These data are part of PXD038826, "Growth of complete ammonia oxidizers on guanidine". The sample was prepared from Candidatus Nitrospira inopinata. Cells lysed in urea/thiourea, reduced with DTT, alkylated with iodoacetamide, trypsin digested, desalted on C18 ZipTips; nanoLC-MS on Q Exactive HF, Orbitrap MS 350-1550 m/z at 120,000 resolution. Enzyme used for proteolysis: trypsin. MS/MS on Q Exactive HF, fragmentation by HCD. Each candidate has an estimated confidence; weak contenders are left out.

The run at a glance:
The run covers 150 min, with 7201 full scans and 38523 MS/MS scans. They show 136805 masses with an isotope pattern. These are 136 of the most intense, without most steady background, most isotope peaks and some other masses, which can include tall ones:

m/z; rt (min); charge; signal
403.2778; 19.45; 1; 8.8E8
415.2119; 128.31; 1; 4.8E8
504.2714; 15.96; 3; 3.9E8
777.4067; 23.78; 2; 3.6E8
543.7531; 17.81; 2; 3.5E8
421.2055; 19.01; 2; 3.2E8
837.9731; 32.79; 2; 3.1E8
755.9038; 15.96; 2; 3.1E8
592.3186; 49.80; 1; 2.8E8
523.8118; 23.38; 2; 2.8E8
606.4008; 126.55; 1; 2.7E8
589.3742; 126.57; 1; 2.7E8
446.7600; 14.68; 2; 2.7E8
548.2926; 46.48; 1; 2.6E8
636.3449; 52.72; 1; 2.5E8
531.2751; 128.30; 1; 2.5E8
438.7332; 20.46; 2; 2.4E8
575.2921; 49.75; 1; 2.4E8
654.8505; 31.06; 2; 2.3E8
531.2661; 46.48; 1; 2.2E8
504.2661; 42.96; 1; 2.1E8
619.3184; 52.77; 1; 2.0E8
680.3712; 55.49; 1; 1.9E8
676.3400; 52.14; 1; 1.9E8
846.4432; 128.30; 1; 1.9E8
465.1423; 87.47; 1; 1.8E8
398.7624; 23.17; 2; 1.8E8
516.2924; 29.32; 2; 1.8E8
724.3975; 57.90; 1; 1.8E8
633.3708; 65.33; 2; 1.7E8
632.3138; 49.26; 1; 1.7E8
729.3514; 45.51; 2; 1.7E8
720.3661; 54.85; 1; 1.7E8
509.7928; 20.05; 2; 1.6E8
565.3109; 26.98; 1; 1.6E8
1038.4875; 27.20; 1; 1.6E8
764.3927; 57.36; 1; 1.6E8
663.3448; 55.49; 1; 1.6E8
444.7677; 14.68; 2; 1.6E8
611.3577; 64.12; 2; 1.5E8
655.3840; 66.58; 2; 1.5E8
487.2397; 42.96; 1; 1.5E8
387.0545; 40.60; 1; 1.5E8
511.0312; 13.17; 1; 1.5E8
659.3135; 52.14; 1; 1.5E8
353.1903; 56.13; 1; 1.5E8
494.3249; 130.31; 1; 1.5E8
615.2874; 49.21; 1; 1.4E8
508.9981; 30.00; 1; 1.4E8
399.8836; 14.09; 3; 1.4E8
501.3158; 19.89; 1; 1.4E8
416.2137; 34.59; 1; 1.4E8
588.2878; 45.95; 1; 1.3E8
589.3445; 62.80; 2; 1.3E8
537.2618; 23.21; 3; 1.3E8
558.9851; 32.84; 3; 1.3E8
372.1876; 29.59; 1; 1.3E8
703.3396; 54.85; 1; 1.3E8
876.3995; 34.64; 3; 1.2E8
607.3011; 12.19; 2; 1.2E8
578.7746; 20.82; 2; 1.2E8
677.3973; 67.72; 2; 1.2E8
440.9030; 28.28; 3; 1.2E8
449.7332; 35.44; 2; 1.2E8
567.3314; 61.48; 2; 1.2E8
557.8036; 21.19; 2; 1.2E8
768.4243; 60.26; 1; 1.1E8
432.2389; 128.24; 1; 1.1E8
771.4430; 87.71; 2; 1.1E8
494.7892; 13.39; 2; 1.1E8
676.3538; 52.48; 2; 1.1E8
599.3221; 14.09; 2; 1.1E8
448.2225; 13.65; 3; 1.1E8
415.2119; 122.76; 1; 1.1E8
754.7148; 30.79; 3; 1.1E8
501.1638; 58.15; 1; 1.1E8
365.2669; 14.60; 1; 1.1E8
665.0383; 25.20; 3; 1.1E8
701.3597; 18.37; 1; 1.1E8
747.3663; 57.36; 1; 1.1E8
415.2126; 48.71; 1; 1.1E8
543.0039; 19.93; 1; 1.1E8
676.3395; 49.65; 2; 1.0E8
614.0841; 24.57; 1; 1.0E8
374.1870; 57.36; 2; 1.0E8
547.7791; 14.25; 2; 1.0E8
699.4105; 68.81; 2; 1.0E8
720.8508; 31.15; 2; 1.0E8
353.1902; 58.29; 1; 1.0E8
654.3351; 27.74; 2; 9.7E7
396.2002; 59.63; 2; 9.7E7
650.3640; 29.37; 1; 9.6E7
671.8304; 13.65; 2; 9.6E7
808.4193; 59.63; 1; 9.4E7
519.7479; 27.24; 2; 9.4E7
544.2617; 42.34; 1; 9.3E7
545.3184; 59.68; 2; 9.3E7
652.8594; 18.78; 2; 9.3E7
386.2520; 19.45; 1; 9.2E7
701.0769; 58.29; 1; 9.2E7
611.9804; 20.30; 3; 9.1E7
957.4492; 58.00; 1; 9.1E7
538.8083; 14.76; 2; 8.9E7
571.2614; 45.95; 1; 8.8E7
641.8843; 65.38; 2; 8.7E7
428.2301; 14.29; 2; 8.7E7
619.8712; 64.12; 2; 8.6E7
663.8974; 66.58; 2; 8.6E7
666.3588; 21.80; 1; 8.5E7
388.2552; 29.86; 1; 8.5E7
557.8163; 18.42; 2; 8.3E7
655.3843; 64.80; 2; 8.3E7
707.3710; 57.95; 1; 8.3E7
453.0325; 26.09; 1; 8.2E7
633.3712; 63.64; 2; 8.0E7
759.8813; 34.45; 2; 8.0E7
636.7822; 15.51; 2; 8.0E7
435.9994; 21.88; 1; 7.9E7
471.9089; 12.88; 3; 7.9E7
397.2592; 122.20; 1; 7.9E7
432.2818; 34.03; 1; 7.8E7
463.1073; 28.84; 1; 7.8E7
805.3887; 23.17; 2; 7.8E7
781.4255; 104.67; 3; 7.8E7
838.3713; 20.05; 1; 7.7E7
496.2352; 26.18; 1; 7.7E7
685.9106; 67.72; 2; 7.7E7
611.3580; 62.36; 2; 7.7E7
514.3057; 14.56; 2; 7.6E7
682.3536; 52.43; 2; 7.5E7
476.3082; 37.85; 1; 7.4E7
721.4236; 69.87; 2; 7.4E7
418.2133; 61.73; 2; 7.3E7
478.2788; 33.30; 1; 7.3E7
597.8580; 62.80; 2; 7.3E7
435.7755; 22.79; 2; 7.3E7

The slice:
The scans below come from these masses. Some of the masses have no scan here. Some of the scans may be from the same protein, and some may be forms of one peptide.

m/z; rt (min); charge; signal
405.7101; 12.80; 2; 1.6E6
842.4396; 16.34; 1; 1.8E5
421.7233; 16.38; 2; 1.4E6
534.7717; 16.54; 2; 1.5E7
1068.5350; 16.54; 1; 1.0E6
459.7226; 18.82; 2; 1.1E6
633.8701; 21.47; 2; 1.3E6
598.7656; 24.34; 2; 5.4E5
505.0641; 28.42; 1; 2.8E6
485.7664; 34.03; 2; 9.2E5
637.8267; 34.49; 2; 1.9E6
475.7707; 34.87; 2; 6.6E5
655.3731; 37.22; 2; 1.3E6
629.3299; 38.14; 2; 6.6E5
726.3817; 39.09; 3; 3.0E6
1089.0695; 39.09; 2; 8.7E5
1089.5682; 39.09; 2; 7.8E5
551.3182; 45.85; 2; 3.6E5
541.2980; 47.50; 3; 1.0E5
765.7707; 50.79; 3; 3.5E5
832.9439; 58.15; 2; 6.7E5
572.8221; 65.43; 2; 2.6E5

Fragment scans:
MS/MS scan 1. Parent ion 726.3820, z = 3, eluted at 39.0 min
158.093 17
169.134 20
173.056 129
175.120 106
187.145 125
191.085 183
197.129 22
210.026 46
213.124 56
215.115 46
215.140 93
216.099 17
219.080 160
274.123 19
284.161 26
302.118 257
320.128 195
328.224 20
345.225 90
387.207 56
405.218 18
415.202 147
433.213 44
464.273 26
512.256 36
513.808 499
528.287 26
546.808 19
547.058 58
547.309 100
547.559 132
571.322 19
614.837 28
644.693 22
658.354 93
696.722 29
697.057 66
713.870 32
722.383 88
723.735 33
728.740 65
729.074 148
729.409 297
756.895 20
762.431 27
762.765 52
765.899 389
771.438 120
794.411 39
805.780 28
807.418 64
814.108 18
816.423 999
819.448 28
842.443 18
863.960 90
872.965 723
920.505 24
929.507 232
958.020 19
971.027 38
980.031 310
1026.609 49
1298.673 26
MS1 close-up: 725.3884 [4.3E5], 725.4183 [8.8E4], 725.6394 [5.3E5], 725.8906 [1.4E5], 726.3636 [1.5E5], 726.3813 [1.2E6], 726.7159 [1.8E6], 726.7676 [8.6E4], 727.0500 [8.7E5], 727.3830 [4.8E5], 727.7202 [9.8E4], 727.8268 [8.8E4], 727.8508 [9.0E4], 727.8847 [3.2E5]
Marked peaks: [(158.09, "y1-NH3"), (175.12, "y1"), (187.15, "int(TL-CO)"), (191.09, "a2"), (197.13, "int(TL-H2O)"), (215.14, "int(TL)"), (216.10, "int(SQ)"), (219.08, "b2"), (302.12, "b3-H2O"), (320.13, "b3"), (328.22, "int(TLL)"), (345.23, "y3"), (405.22, "a4"), (415.20, "b4-H2O"), (433.21, "b4"), (464.27, "y8++"), (513.81, "y9++"), (528.29, "b5-H2O"), (571.32, "y10++"), (614.84, "y11++"), (658.35, "y12++"), (713.87, "y13-NH3++"), (722.38, "y13++"), (756.90, "y14-H2O++"), (765.90, "y14++"), (771.44, "y7"), (807.42, "y15-H2O++"), (816.42, "y15++"), (863.96, "y16-H2O++"), (872.97, "y16++"), (920.51, "y17-H2O++"), (929.51, "y17++"), (971.03, "y18-H2O++"), (980.03, "y18++"), (1026.61, "y9"), (1298.67, "y12-NH3")]
Top hit: SMTLLTSQSSDVRPLSEGIR - very strong, 99%
From: Probable cytosol aminopeptidase (pepA, A0A0S4KS88, Candidatus Nitrospira)

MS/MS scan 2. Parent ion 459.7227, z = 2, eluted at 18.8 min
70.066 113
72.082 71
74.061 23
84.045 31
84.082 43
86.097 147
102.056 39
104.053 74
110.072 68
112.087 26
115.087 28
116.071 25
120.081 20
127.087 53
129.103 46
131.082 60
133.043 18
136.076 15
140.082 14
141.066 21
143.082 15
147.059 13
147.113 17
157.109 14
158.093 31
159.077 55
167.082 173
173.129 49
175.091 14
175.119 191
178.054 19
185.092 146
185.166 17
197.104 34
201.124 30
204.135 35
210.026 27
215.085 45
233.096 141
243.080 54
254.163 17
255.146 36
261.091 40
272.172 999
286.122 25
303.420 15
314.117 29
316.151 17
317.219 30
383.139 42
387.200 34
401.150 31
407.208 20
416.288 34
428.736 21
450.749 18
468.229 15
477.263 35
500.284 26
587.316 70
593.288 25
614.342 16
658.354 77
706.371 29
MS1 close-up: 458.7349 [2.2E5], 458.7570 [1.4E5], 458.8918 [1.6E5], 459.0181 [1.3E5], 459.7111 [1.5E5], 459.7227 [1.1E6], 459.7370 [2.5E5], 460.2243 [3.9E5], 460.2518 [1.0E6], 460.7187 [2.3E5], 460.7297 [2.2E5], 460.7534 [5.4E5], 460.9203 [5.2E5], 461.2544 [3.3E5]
Marked peaks: [(70.07, "imm. P"), (84.05, "imm. E-H2O"), (86.10, "imm. L/I"), (102.06, "a1"), (104.05, "imm. M"), (112.09, "imm. R-NH3"), (131.08, "int(AS-CO)"), (141.07, "int(AS-H2O)"), (157.11, "y1-H2O"), (158.09, "y1-NH3"), (159.08, "int(AS)"), (173.13, "int(SL-CO)"), (175.12, "y1"), (201.12, "int(SL)"), (233.10, "a2"), (243.08, "b2-H2O"), (254.16, "y2-H2O"), (255.15, "y2-NH3"), (261.09, "b2"), (272.17, "y2"), (314.12, "b3-H2O"), (316.15, "int(SLD)"), (387.20, "y3"), (401.15, "b4-H2O"), (500.28, "y4"), (587.32, "y5"), (658.35, "y6")]
Top hit: EMASLDPR - very strong, 99%
From: Multifunctional NAD(FAD)-dependent oxidoreductase/hodanese domain-/SirA-like redox domain/Peroxiredoxin domain-containing protein (NITINOP_0623, A0A0S4KR04, Candidatus Nitrospira)

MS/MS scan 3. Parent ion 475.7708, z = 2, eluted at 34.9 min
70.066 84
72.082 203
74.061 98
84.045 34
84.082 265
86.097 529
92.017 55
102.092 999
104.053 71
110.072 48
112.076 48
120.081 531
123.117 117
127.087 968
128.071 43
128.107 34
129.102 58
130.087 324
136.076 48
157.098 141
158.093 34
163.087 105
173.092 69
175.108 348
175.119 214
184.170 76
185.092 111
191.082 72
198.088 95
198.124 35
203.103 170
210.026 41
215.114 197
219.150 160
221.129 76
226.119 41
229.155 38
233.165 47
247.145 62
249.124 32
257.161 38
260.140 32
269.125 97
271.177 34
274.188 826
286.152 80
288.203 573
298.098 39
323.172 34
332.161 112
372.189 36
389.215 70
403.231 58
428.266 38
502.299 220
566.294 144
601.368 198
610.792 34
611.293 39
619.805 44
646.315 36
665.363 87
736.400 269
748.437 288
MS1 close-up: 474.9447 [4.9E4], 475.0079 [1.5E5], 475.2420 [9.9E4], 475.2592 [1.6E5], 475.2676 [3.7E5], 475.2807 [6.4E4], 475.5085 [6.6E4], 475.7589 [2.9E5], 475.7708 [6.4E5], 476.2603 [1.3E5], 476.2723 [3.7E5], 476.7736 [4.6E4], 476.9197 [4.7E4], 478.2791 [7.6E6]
Marked peaks: [(72.08, "imm. V"), (74.06, "a1"), (86.10, "imm. L/I"), (120.08, "imm. F"), (158.09, "y1-NH3"), (175.11, "a2"), (175.12, "y1"), (185.09, "b2-H2O"), (203.10, "b2"), (257.16, "y2-NH3"), (274.19, "y2"), (332.16, "b3-H2O"), (372.19, "y3-NH3"), (389.22, "y3"), (502.30, "y4"), (601.37, "y5"), (748.44, "y6")]
Top hit: TTFVLDVR - very strong, 99%
From: Multifunctional NAD(FAD)-dependent oxidoreductase/hodanese domain-/SirA-like redox domain/Peroxiredoxin domain-containing protein (NITINOP_0623, A0A0S4KR04, Candidatus Nitrospira)

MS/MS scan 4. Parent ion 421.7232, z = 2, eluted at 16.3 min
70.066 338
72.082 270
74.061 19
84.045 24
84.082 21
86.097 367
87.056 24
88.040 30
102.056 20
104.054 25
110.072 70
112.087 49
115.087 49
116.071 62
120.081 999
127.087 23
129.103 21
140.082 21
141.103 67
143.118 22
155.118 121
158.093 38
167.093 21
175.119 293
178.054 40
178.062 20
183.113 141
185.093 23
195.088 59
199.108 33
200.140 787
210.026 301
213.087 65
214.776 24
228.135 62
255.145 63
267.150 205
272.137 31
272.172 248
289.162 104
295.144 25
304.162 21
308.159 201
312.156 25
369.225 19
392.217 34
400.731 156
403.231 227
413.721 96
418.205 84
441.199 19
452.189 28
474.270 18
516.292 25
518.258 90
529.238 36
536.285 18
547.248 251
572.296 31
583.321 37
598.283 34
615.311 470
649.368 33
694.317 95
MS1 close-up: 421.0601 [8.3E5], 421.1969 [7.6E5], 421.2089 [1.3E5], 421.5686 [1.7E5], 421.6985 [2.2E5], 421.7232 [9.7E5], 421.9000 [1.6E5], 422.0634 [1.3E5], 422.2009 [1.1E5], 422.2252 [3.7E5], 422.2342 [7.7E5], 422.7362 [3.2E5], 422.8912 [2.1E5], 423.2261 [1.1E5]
Marked peaks: [(70.07, "imm. P"), (72.08, "imm. V"), (84.05, "imm. E-H2O"), (86.10, "imm. L/I"), (87.06, "a1"), (88.04, "imm. D"), (102.06, "imm. E"), (112.09, "imm. R-NH3"), (158.09, "y1-NH3"), (175.12, "y1"), (185.09, "int(PD-CO)"), (200.14, "a2"), (213.09, "int(PD)"), (228.14, "b2"), (304.16, "y2"), (308.16, "y5++"), (312.16, "int(PDV)"), (403.23, "y3"), (441.20, "int(PDVE)"), (518.26, "y4"), (598.28, "y5-NH3"), (615.31, "y5")]
Top hit: NIPDVER - strong, 85%
From: Multifunctional NAD(FAD)-dependent oxidoreductase/hodanese domain-/SirA-like redox domain/Peroxiredoxin domain-containing protein (NITINOP_0623, A0A0S4KR04, Candidatus Nitrospira)

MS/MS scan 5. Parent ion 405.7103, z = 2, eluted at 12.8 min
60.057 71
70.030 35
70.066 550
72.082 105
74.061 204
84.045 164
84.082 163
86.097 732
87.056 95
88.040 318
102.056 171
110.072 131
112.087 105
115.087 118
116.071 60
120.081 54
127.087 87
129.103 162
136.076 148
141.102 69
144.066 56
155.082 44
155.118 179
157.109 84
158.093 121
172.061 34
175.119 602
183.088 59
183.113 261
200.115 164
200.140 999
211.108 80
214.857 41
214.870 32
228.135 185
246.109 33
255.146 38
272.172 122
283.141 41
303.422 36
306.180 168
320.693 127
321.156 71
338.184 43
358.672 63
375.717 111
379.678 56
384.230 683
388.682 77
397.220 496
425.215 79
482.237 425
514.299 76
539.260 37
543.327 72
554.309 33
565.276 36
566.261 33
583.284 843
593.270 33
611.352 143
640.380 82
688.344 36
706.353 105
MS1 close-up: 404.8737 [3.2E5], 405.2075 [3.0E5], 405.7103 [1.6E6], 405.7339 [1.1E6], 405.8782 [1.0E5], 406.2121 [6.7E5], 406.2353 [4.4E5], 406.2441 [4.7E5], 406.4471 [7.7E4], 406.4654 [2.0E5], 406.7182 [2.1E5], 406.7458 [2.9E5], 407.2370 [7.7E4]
Marked peaks: [(74.06, "imm. T"), (86.10, "imm. L/I"), (87.06, "a1"), (112.09, "imm. R-NH3"), (136.08, "imm. Y"), (157.11, "y1-H2O"), (158.09, "y1-NH3"), (175.12, "y1"), (200.14, "a2"), (211.11, "b2-NH3"), (228.14, "b2"), (246.11, "int(TGS)"), (283.14, "y5-H2O++"), (321.16, "y2-NH3"), (338.18, "y2"), (425.22, "y3"), (482.24, "y4"), (565.28, "y5-H2O"), (566.26, "y5-NH3"), (583.28, "y5")]
Top hit: NLTGSYR - very strong, 99%
From: Multifunctional NAD(FAD)-dependent oxidoreductase/hodanese domain-/SirA-like redox domain/Peroxiredoxin domain-containing protein (NITINOP_0623, A0A0S4KR04, Candidatus Nitrospira)

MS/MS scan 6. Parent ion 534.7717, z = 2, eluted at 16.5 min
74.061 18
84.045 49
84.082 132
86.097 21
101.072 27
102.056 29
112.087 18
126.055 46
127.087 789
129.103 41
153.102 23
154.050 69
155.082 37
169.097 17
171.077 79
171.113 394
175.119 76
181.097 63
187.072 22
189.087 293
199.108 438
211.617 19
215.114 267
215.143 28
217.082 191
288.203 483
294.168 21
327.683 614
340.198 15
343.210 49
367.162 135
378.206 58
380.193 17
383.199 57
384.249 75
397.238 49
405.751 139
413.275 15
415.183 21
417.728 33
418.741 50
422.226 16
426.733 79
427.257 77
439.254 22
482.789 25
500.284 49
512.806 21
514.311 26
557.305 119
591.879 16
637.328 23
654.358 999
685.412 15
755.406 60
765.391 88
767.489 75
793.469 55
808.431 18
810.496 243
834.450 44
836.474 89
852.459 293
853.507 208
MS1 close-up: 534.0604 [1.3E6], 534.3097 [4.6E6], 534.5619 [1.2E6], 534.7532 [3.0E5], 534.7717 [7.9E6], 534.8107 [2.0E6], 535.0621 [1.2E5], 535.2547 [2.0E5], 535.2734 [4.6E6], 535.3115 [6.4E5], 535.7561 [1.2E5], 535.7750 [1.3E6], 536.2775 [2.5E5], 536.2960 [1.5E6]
Marked peaks: [(74.06, "imm. T"), (84.05, "imm. E-H2O"), (86.10, "imm. L/I"), (102.06, "imm. E"), (112.09, "imm. R-NH3"), (127.09, "int(PG-CO)"), (155.08, "int(PG)"), (171.11, "int(PT-CO)"), (175.12, "y1"), (181.10, "int(PT-H2O)"), (189.09, "a2"), (199.11, "int(PT)"), (217.08, "b2"), (288.20, "y2"), (327.68, "y6++"), (367.16, "int(PGPD)"), (378.21, "y7++"), (415.18, "b4"), (417.73, "y8-H2O++"), (426.73, "y8++"), (500.28, "y4"), (557.31, "y5"), (637.33, "y6-NH3"), (654.36, "y6"), (755.41, "y7"), (834.45, "y8-H2O"), (852.46, "y8")]
Top hit: SEPTPGPDIR - very strong, 99%
From: Probable cytosol aminopeptidase (pepA, A0A0S4KS88, Candidatus Nitrospira)

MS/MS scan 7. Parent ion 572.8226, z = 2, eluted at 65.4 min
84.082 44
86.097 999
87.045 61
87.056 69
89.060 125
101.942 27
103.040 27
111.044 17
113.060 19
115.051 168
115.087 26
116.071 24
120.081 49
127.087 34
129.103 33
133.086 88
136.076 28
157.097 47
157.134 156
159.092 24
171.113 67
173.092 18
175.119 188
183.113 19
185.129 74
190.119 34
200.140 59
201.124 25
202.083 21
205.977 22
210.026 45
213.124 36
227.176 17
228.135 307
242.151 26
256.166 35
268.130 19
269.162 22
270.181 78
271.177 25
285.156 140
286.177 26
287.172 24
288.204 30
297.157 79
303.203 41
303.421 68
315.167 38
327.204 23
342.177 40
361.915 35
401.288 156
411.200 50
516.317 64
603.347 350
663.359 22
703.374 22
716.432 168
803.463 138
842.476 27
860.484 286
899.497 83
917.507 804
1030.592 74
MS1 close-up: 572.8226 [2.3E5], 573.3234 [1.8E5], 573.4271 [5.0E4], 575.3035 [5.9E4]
Marked peaks: [(86.10, "imm. L/I"), (87.06, "a1"), (115.05, "b1"), (171.11, "int(LG)"), (175.12, "y1"), (183.11, "int(SI-H2O)"), (200.14, "a2"), (201.12, "int(SI)"), (202.08, "int(GGS)"), (227.18, "int(LL)"), (228.14, "b2"), (271.18, "y2-NH3"), (285.16, "b3"), (288.20, "y2"), (315.17, "int(LGGS)"), (342.18, "b4"), (401.29, "y3"), (411.20, "b5-H2O"), (516.32, "y4"), (603.35, "y5"), (716.43, "y6"), (803.46, "y7"), (842.48, "y8-H2O"), (860.48, "y8"), (899.50, "y9-H2O"), (917.51, "y9"), (1030.59, "y10")]
Top hit: (carb)-ALGGSISDLLR - strong, 85%
From: Probable cytosol aminopeptidase (pepA, A0A0S4KS88, Candidatus Nitrospira)

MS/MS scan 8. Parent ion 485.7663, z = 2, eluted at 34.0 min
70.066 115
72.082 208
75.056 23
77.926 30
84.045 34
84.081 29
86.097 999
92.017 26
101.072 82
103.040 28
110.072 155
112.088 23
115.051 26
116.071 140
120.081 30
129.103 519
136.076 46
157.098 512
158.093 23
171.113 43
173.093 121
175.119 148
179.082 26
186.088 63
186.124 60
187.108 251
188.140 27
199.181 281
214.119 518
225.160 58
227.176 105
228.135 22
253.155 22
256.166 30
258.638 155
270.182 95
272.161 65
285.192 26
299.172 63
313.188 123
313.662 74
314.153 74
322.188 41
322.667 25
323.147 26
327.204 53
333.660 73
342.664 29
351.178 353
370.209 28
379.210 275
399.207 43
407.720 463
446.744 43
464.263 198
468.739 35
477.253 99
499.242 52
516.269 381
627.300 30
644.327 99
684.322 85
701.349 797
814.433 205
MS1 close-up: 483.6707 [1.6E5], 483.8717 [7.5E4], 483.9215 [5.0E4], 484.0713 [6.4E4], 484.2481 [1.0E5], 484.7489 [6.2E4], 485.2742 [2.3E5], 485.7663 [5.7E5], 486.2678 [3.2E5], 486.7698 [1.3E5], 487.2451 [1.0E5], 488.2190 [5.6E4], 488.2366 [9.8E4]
Marked peaks: [(84.05, "imm. Q-NH3"), (86.10, "imm. L/I"), (101.07, "imm. Q"), (110.07, "imm. H"), (112.09, "imm. R-NH3"), (120.08, "imm. F"), (129.10, "a1"), (157.10, "b1"), (158.09, "y1-NH3"), (171.11, "int(LG)"), (175.12, "y1"), (186.09, "int(GQ)"), (258.64, "y4++"), (270.18, "b2"), (299.17, "int(LGQ)"), (314.15, "y5-NH3++"), (322.19, "y2"), (322.67, "y5++"), (323.15, "int(GQH)"), (327.20, "b3"), (342.66, "y6-NH3++"), (351.18, "y6++"), (379.21, "y3"), (399.21, "y7-NH3++"), (407.72, "y7++"), (477.25, "p-NH3++"), (499.24, "y4-NH3"), (516.27, "y4"), (627.30, "y5-NH3"), (644.33, "y5"), (684.32, "y6-NH3"), (701.35, "y6"), (814.43, "y7")]
Top hit: (carb)-LLGQHGFR - strong, 90%
From: Multifunctional NAD(FAD)-dependent oxidoreductase/hodanese domain-/SirA-like redox domain/Peroxiredoxin domain-containing protein (NITINOP_0623, A0A0S4KR04, Candidatus Nitrospira)

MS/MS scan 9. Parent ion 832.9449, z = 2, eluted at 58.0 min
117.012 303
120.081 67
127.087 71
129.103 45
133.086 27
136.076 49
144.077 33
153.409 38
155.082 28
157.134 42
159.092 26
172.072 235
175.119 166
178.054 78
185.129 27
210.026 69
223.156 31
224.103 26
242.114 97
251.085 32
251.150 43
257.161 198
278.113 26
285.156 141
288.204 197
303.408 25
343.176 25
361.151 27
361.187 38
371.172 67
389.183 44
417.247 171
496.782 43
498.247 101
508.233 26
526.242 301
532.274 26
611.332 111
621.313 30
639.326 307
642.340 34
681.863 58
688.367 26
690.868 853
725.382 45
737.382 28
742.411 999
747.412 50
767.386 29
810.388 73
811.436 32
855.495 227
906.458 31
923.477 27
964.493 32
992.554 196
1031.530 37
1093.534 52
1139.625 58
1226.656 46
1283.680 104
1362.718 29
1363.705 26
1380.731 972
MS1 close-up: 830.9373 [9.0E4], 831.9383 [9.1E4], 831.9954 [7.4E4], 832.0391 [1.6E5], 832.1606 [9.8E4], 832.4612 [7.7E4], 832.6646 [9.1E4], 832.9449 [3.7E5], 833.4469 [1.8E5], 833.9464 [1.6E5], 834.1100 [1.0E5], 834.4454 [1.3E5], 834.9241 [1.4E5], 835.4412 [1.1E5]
Marked peaks: [(120.08, "imm. F"), (127.09, "int(PG-CO)"), (144.08, "a2"), (155.08, "int(PG)"), (157.13, "int(AI-CO)"), (172.07, "b2"), (175.12, "y1"), (185.13, "int(AI)"), (223.16, "int(HI-CO)"), (224.10, "int(PGS-H2O)"), (242.11, "int(PGS)"), (251.15, "int(HI)"), (257.16, "a3"), (285.16, "b3"), (288.20, "y2"), (389.18, "int(PGSF)"), (417.25, "y3"), (496.78, "y8++"), (526.24, "int(PGSFH)"), (532.27, "y4"), (639.33, "int(PGSFHI)"), (642.34, "y11++"), (681.86, "y12-H2O++"), (690.87, "y12++"), (725.38, "y6-NH3"), (742.41, "y6"), (747.41, "y13++"), (810.39, "b8"), (855.50, "y7"), (923.48, "b9"), (992.55, "y8"), (1139.63, "y9"), (1226.66, "y10"), (1283.68, "y11"), (1362.72, "y12-H2O"), (1363.71, "y12-NH3"), (1380.73, "y12")]
Top hit: (carb)-GAIPGSFHIPLDELR - strong, 85%
From: Multifunctional NAD(FAD)-dependent oxidoreductase/hodanese domain-/SirA-like redox domain/Peroxiredoxin domain-containing protein (NITINOP_0623, A0A0S4KR04, Candidatus Nitrospira)

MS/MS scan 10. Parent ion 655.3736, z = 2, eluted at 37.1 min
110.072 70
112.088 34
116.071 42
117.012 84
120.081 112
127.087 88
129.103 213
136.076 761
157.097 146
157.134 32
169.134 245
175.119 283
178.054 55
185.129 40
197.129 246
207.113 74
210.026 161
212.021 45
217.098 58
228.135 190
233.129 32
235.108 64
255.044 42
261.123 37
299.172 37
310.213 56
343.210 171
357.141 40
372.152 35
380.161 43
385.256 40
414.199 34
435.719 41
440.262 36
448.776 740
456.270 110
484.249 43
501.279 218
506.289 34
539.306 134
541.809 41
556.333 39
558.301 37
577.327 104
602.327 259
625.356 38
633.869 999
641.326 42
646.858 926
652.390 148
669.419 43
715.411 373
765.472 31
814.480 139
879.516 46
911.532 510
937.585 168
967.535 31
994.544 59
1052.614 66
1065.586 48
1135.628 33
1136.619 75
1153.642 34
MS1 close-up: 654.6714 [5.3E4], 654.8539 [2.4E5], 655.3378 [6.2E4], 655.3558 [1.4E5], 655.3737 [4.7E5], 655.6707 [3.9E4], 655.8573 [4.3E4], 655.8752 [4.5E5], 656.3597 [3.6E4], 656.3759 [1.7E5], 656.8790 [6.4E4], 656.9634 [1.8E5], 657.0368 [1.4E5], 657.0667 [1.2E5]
Marked peaks: [(112.09, "imm. R-NH3"), (129.10, "a1"), (157.10, "b1"), (175.12, "y1"), (228.14, "b2"), (299.17, "b3"), (343.21, "y3"), (372.15, "int(AADN)"), (414.20, "b4"), (440.26, "y8-NH3++"), (448.78, "y8++"), (506.29, "y9++"), (539.31, "y5-NH3"), (541.81, "y10++"), (556.33, "y5"), (577.33, "y11++"), (641.33, "b6"), (646.86, "p-NH3++"), (652.39, "y6-NH3"), (669.42, "y6"), (765.47, "y7-NH3"), (879.52, "y8-NH3"), (967.54, "b9"), (994.54, "y9-NH3"), (1065.59, "y10-NH3"), (1135.63, "b11"), (1136.62, "y11-NH3"), (1153.64, "y11")]
Top hit: (carb)-IAADNILGRPAR - strong, 85%
From: Multifunctional NAD(FAD)-dependent oxidoreductase/hodanese domain-/SirA-like redox domain/Peroxiredoxin domain-containing protein (NITINOP_0623, A0A0S4KR04, Candidatus Nitrospira)

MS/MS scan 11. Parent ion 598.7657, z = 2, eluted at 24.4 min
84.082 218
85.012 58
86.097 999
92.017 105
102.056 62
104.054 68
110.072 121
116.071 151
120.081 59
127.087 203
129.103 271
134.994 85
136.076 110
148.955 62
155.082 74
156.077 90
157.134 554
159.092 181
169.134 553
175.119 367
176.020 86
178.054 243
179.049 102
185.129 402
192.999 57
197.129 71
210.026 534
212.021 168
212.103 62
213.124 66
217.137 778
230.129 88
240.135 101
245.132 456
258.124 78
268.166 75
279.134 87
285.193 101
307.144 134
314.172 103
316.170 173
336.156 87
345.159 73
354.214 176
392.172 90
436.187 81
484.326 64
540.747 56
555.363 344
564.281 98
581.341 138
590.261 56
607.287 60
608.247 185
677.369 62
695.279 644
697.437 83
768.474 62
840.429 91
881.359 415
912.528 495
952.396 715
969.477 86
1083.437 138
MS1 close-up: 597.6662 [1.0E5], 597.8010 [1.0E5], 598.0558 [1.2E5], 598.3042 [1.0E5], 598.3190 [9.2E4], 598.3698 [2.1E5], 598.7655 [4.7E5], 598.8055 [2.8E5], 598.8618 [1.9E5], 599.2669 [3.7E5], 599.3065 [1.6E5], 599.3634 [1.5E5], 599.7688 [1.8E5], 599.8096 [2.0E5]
Marked peaks: [(86.10, "imm. L/I"), (102.06, "imm. E"), (104.05, "imm. M"), (159.09, "imm. W"), (175.12, "y1"), (217.14, "a2"), (230.13, "int(AW-CO)"), (245.13, "b2"), (258.12, "int(AW)"), (316.17, "b3"), (345.16, "int(AWS)"), (392.17, "y3"), (608.25, "y5"), (695.28, "y6"), (881.36, "y7"), (952.40, "y8"), (1083.44, "y9")]
Top hit: IMAWSSEC(cam)GR - very strong, 99%
From: Multifunctional NAD(FAD)-dependent oxidoreductase/hodanese domain-/SirA-like redox domain/Peroxiredoxin domain-containing protein (NITINOP_0623, A0A0S4KR04, Candidatus Nitrospira)

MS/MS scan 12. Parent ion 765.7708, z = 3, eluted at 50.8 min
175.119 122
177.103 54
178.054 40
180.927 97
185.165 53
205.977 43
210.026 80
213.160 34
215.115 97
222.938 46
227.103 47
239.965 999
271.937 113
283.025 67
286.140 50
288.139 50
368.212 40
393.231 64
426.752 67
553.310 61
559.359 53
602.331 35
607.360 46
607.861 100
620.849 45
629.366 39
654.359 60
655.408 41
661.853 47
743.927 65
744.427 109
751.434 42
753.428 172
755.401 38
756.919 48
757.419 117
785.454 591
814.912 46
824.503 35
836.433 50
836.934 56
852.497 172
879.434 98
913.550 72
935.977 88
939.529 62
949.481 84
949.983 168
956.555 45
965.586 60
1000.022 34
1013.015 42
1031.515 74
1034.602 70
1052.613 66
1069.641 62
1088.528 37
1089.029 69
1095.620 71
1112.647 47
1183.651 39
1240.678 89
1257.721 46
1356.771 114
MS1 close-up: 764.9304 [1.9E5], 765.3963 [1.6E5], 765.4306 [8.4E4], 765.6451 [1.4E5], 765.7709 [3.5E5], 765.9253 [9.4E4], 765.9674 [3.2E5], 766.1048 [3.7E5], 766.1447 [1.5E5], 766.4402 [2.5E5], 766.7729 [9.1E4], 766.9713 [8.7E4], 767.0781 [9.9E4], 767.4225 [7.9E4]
Marked peaks: [(175.12, "y1"), (288.14, "int(MGV)"), (368.21, "b7-H2O++"), (393.23, "y7++"), (426.75, "b8++"), (553.31, "b5"), (559.36, "y5"), (654.36, "b6"), (753.43, "b7"), (785.45, "y7"), (824.50, "a8"), (852.50, "b8"), (939.53, "y8-NH3"), (956.56, "y8"), (965.59, "b9"), (1034.60, "b10-H2O"), (1052.61, "b10"), (1095.62, "y10-NH3"), (1112.65, "y10"), (1183.65, "b11"), (1240.68, "b12")]
Top hit: RLPADTVVLSMGVK(carb)PEVTLAR - strong, 90%
From: Multifunctional NAD(FAD)-dependent oxidoreductase/hodanese domain-/SirA-like redox domain/Peroxiredoxin domain-containing protein (NITINOP_0623, A0A0S4KR04, Candidatus Nitrospira)

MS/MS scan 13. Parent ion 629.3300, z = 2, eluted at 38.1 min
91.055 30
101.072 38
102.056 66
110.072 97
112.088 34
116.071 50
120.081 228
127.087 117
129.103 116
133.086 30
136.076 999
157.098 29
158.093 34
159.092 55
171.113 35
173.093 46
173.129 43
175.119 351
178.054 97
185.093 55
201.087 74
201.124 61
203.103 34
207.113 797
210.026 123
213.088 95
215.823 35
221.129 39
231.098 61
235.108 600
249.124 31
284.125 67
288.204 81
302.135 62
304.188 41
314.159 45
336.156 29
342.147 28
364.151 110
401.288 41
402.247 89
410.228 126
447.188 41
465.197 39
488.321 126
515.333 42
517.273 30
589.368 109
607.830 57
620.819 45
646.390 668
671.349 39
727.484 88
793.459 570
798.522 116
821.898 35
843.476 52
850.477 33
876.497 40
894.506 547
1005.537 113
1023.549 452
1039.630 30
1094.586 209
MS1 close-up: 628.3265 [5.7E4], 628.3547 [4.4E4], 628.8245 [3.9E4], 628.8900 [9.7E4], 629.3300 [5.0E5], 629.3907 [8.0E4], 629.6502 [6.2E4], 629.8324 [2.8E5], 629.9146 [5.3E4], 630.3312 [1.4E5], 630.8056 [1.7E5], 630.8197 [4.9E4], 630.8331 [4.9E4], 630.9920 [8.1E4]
Marked peaks: [(102.06, "imm. E"), (112.09, "imm. R-NH3"), (120.08, "imm. F"), (136.08, "imm. Y"), (158.09, "y1-NH3"), (173.09, "int(AE-CO)"), (173.13, "int(SI-CO)"), (175.12, "y1"), (201.09, "int(AE)"), (201.12, "int(SI)"), (203.10, "int(ET-CO)"), (207.11, "a2"), (213.09, "int(ET-H2O)"), (221.13, "int(TF-CO)"), (231.10, "int(ET)"), (235.11, "b2"), (249.12, "int(TF)"), (284.13, "int(AET-H2O)"), (288.20, "y2"), (302.14, "int(AET)"), (336.16, "a3"), (364.15, "b3"), (401.29, "y3"), (447.19, "b4-H2O"), (465.20, "b4"), (488.32, "y4"), (589.37, "y5"), (620.82, "p-NH3++"), (646.39, "y6"), (793.46, "y7"), (876.50, "y8-H2O"), (894.51, "y8"), (1005.54, "y9-H2O"), (1023.55, "y9"), (1094.59, "y10")]
Top hit: YAETFGTSILR - very strong, 99%
From: Multifunctional NAD(FAD)-dependent oxidoreductase/hodanese domain-/SirA-like redox domain/Peroxiredoxin domain-containing protein (NITINOP_0623, A0A0S4KR04, Candidatus Nitrospira)

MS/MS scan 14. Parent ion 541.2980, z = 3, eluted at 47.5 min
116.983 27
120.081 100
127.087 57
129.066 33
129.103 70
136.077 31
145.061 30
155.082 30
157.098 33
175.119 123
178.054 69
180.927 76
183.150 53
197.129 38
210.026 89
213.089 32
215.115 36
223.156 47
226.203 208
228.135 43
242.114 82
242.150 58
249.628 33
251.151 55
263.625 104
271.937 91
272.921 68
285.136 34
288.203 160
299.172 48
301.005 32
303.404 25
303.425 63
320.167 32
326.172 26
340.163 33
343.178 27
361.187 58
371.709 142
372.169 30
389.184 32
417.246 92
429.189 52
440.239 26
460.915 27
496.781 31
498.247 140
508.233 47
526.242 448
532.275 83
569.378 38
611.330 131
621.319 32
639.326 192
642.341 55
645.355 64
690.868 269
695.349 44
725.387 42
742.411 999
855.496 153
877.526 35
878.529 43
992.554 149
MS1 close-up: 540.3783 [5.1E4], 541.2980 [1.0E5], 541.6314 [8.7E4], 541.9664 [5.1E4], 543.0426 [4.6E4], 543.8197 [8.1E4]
Relative to scan 9, the neutral mass is about 43.00 Da lighter. Recurring here: scan 9's y3, y4, y6, y7, y8, y8++, y11++ and y12++. Moved by the same mass: that scan's b2 to 129.07, b3 to 242.15.
Marked peaks: [(120.08, "imm. F"), (127.09, "int(PG-CO)"), (129.07, "b2"), (145.06, "int(GS)"), (155.08, "int(PG)"), (175.12, "y1"), (223.16, "int(HI-CO)"), (242.11, "int(PGS)"), (242.15, "b3"), (251.15, "int(HI)"), (285.14, "int(FH)"), (288.20, "y2"), (326.17, "int(PLD)"), (371.71, "y6++"), (372.17, "int(SFH)"), (389.18, "int(PGSF)"), (417.25, "y3"), (429.19, "int(GSFH)"), (460.92, "y12+++"), (496.78, "y8++"), (526.24, "int(PGSFH)"), (532.28, "y4"), (639.33, "int(PGSFHI)"), (642.34, "y11++"), (645.36, "y5"), (690.87, "y12++"), (725.39, "y6-NH3"), (742.41, "y6"), (855.50, "y7"), (992.55, "y8")]
Top hit: GAIPGSFHIPLDELR - very strong, 99%
From: Multifunctional NAD(FAD)-dependent oxidoreductase/hodanese domain-/SirA-like redox domain/Peroxiredoxin domain-containing protein (NITINOP_0623, A0A0S4KR04, Candidatus Nitrospira)

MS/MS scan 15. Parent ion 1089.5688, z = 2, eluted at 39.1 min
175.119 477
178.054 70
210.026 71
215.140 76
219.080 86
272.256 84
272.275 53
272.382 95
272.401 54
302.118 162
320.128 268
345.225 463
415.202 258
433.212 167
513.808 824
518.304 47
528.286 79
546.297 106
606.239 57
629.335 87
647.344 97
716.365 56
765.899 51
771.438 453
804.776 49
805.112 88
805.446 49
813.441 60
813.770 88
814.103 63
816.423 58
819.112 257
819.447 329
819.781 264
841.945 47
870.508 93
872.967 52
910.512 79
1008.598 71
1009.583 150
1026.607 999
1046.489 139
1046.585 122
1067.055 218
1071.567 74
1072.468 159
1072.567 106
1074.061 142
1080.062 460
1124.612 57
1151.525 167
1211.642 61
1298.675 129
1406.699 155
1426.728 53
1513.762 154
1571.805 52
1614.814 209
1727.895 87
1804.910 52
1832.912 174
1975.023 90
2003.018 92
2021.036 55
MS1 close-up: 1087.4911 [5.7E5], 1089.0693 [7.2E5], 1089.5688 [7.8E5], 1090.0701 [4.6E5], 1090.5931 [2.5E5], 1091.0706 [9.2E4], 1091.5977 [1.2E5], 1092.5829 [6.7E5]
Marked peaks: [(175.12, "y1"), (215.14, "int(TL)"), (219.08, "b2"), (302.12, "b3-H2O"), (320.13, "b3"), (345.23, "y3"), (415.20, "b4-H2O"), (433.21, "b4"), (518.30, "a5"), (528.29, "b5-H2O"), (546.30, "b5"), (629.34, "b6-H2O"), (647.34, "b6"), (716.37, "b7-H2O"), (765.90, "y14++"), (771.44, "y7"), (816.42, "y15++"), (872.97, "y16++"), (910.51, "y8-NH3"), (1008.60, "y9-H2O"), (1009.58, "y9-NH3"), (1026.61, "y9"), (1080.06, "p-H2O++"), (1124.61, "y10-NH3"), (1151.53, "b11"), (1211.64, "y11-NH3"), (1298.68, "y12-NH3"), (1406.70, "b13"), (1426.73, "y13-NH3"), (1513.76, "y14-NH3"), (1614.81, "y15-NH3"), (1727.90, "y16-NH3"), (1804.91, "a17"), (1832.91, "b17"), (1975.02, "a19"), (2003.02, "b19")]
Top hit: SMTLLTSQSSDVRPLSEGIR at M+1 - strong, 90%
From: Probable cytosol aminopeptidase (pepA, A0A0S4KS88, Candidatus Nitrospira)

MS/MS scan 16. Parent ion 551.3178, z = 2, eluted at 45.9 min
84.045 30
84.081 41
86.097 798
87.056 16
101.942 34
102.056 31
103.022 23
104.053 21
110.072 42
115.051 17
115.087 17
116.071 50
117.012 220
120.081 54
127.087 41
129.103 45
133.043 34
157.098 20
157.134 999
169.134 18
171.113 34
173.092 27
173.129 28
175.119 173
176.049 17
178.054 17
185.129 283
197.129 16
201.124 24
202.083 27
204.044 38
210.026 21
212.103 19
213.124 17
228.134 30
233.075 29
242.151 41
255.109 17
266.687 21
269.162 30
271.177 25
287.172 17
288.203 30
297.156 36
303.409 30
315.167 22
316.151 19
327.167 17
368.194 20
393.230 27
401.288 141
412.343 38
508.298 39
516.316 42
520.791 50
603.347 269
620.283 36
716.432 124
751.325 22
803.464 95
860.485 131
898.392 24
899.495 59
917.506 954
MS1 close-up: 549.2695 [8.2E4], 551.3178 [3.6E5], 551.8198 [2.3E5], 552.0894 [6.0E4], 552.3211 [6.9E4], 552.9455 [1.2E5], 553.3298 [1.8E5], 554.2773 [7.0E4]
Compared with scan 7, this peptide measures about 43.01 Da lighter. The peaks in common include that scan's y2, y3, y4, y5, y6, y7, y8 and y9. Shifted by that mass: scan 7's b2 to 185.13, b3 to 242.15.
Marked peaks: [(86.10, "imm. L/I"), (87.06, "int(GG-CO)"), (115.05, "int(GG)"), (157.13, "a2"), (171.11, "int(LG)"), (173.13, "int(SI-CO)"), (175.12, "y1"), (185.13, "b2"), (201.12, "int(SI)"), (202.08, "int(GGS)"), (228.13, "int(LGG)"), (242.15, "b3"), (271.18, "y2-NH3"), (288.20, "y2"), (315.17, "int(LGGS)"), (316.15, "int(ISD)"), (368.19, "b5-H2O"), (393.23, "y7-H2O++"), (401.29, "y3"), (516.32, "y4"), (603.35, "y5"), (716.43, "y6"), (803.46, "y7"), (860.49, "y8"), (899.50, "y9-H2O"), (917.51, "y9")]
Top hit: ALGGSISDLLR - very strong, 99%
From: Probable cytosol aminopeptidase (pepA, A0A0S4KS88, Candidatus Nitrospira)

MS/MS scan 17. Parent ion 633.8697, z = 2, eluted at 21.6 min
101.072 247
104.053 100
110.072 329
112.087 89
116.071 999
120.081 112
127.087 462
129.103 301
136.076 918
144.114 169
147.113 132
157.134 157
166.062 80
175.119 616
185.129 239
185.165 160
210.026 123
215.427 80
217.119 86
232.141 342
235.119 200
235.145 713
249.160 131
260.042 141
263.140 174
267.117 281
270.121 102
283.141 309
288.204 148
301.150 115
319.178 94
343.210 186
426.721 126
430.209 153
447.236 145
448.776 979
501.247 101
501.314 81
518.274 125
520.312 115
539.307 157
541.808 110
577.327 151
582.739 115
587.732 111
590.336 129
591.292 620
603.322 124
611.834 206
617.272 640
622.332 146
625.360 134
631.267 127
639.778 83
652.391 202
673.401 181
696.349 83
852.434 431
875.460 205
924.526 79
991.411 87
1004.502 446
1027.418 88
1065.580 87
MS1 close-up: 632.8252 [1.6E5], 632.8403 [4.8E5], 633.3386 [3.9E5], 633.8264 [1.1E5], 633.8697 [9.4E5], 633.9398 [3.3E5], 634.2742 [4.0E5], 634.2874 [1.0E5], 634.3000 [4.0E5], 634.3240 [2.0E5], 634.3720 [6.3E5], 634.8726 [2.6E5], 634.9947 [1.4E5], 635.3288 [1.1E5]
Relative to scan 10, this peptide measures about 43.01 Da lighter. The peaks in common include scan 10's y1, y3, y8++, y10++ and y11++. Moved by the same mass: that scan's b2 to 185.13, b9 to 924.53.
Marked peaks: [(112.09, "imm. R-NH3"), (157.13, "a2"), (175.12, "y1"), (185.13, "b2"), (343.21, "y3"), (448.78, "y8++"), (539.31, "y5-NH3"), (541.81, "y10++"), (577.33, "y11++"), (625.36, "p-NH3++"), (652.39, "y6-NH3"), (924.53, "b9"), (1065.58, "y10-NH3")]
Top hit: IAADNILGRPAR - moderate, 80%
From: Multifunctional NAD(FAD)-dependent oxidoreductase/hodanese domain-/SirA-like redox domain/Peroxiredoxin domain-containing protein (NITINOP_0623, A0A0S4KR04, Candidatus Nitrospira), if the peptide is right

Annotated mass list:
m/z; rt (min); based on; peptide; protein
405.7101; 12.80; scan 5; NLTGSYR; Multifunctional NAD(FAD)-dependent oxidoreductase/hodanese domain-/SirA-like redox domain/Peroxiredoxin domain-containing protein (A0A0S4KR04)
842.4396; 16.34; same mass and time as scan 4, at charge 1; NIPDVER; Multifunctional NAD(FAD)-dependent oxidoreductase/hodanese domain-/SirA-like redox domain/Peroxiredoxin domain-containing protein (A0A0S4KR04)
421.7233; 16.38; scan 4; NIPDVER; Multifunctional NAD(FAD)-dependent oxidoreductase/hodanese domain-/SirA-like redox domain/Peroxiredoxin domain-containing protein (A0A0S4KR04)
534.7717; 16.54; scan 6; SEPTPGPDIR; pepA
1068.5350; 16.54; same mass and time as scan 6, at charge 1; SEPTPGPDIR; pepA
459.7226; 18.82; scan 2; EMASLDPR; Multifunctional NAD(FAD)-dependent oxidoreductase/hodanese domain-/SirA-like redox domain/Peroxiredoxin domain-containing protein (A0A0S4KR04)
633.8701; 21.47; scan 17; IAADNILGRPAR (uncertain); Multifunctional NAD(FAD)-dependent oxidoreductase/hodanese domain-/SirA-like redox domain/Peroxiredoxin domain-containing protein (A0A0S4KR04), if the peptide is right
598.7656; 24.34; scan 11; IMAWSSEC(cam)GR; Multifunctional NAD(FAD)-dependent oxidoreductase/hodanese domain-/SirA-like redox domain/Peroxiredoxin domain-containing protein (A0A0S4KR04)
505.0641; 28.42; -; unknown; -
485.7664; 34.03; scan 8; (carb)-LLGQHGFR; Multifunctional NAD(FAD)-dependent oxidoreductase/hodanese domain-/SirA-like redox domain/Peroxiredoxin domain-containing protein (A0A0S4KR04)
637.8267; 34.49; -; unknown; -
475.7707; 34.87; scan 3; TTFVLDVR; Multifunctional NAD(FAD)-dependent oxidoreductase/hodanese domain-/SirA-like redox domain/Peroxiredoxin domain-containing protein (A0A0S4KR04)
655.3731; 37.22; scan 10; (carb)-IAADNILGRPAR; Multifunctional NAD(FAD)-dependent oxidoreductase/hodanese domain-/SirA-like redox domain/Peroxiredoxin domain-containing protein (A0A0S4KR04)
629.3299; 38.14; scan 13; YAETFGTSILR; Multifunctional NAD(FAD)-dependent oxidoreductase/hodanese domain-/SirA-like redox domain/Peroxiredoxin domain-containing protein (A0A0S4KR04)
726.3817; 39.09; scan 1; SMTLLTSQSSDVRPLSEGIR; pepA
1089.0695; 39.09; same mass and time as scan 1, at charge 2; SMTLLTSQSSDVRPLSEGIR; pepA
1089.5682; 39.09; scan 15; SMTLLTSQSSDVRPLSEGIR at M+1; pepA
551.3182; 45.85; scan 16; ALGGSISDLLR; pepA
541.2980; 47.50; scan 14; GAIPGSFHIPLDELR; Multifunctional NAD(FAD)-dependent oxidoreductase/hodanese domain-/SirA-like redox domain/Peroxiredoxin domain-containing protein (A0A0S4KR04)
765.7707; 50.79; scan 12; RLPADTVVLSMGVK(carb)PEVTLAR; Multifunctional NAD(FAD)-dependent oxidoreductase/hodanese domain-/SirA-like redox domain/Peroxiredoxin domain-containing protein (A0A0S4KR04)
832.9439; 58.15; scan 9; (carb)-GAIPGSFHIPLDELR; Multifunctional NAD(FAD)-dependent oxidoreductase/hodanese domain-/SirA-like redox domain/Peroxiredoxin domain-containing protein (A0A0S4KR04)
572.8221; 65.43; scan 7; (carb)-ALGGSISDLLR; pepA

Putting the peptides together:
- Scans 1, 6, 7, 15 and 16: 3 peptides of Probable cytosol aminopeptidase (pepA, A0A0S4KS88, Candidatus Nitrospira). These scans cover residues 42-52 and 149-178 of its 503 residues.
- Scans 2, 3, 4, 5, 8, 9, 10, 11, 12, 13 and 14: 10 peptides of Multifunctional NAD(FAD)-dependent oxidoreductase/hodanese domain-/SirA-like redox domain/Peroxiredoxin domain-containing protein (NITINOP_0623, A0A0S4KR04, Candidatus Nitrospira). These scans cover residues 136-152, 240-260, 317-339, 466-481, 489-503, 531-538 and 541-547 of its 555 residues. Scan 17 may belong here too.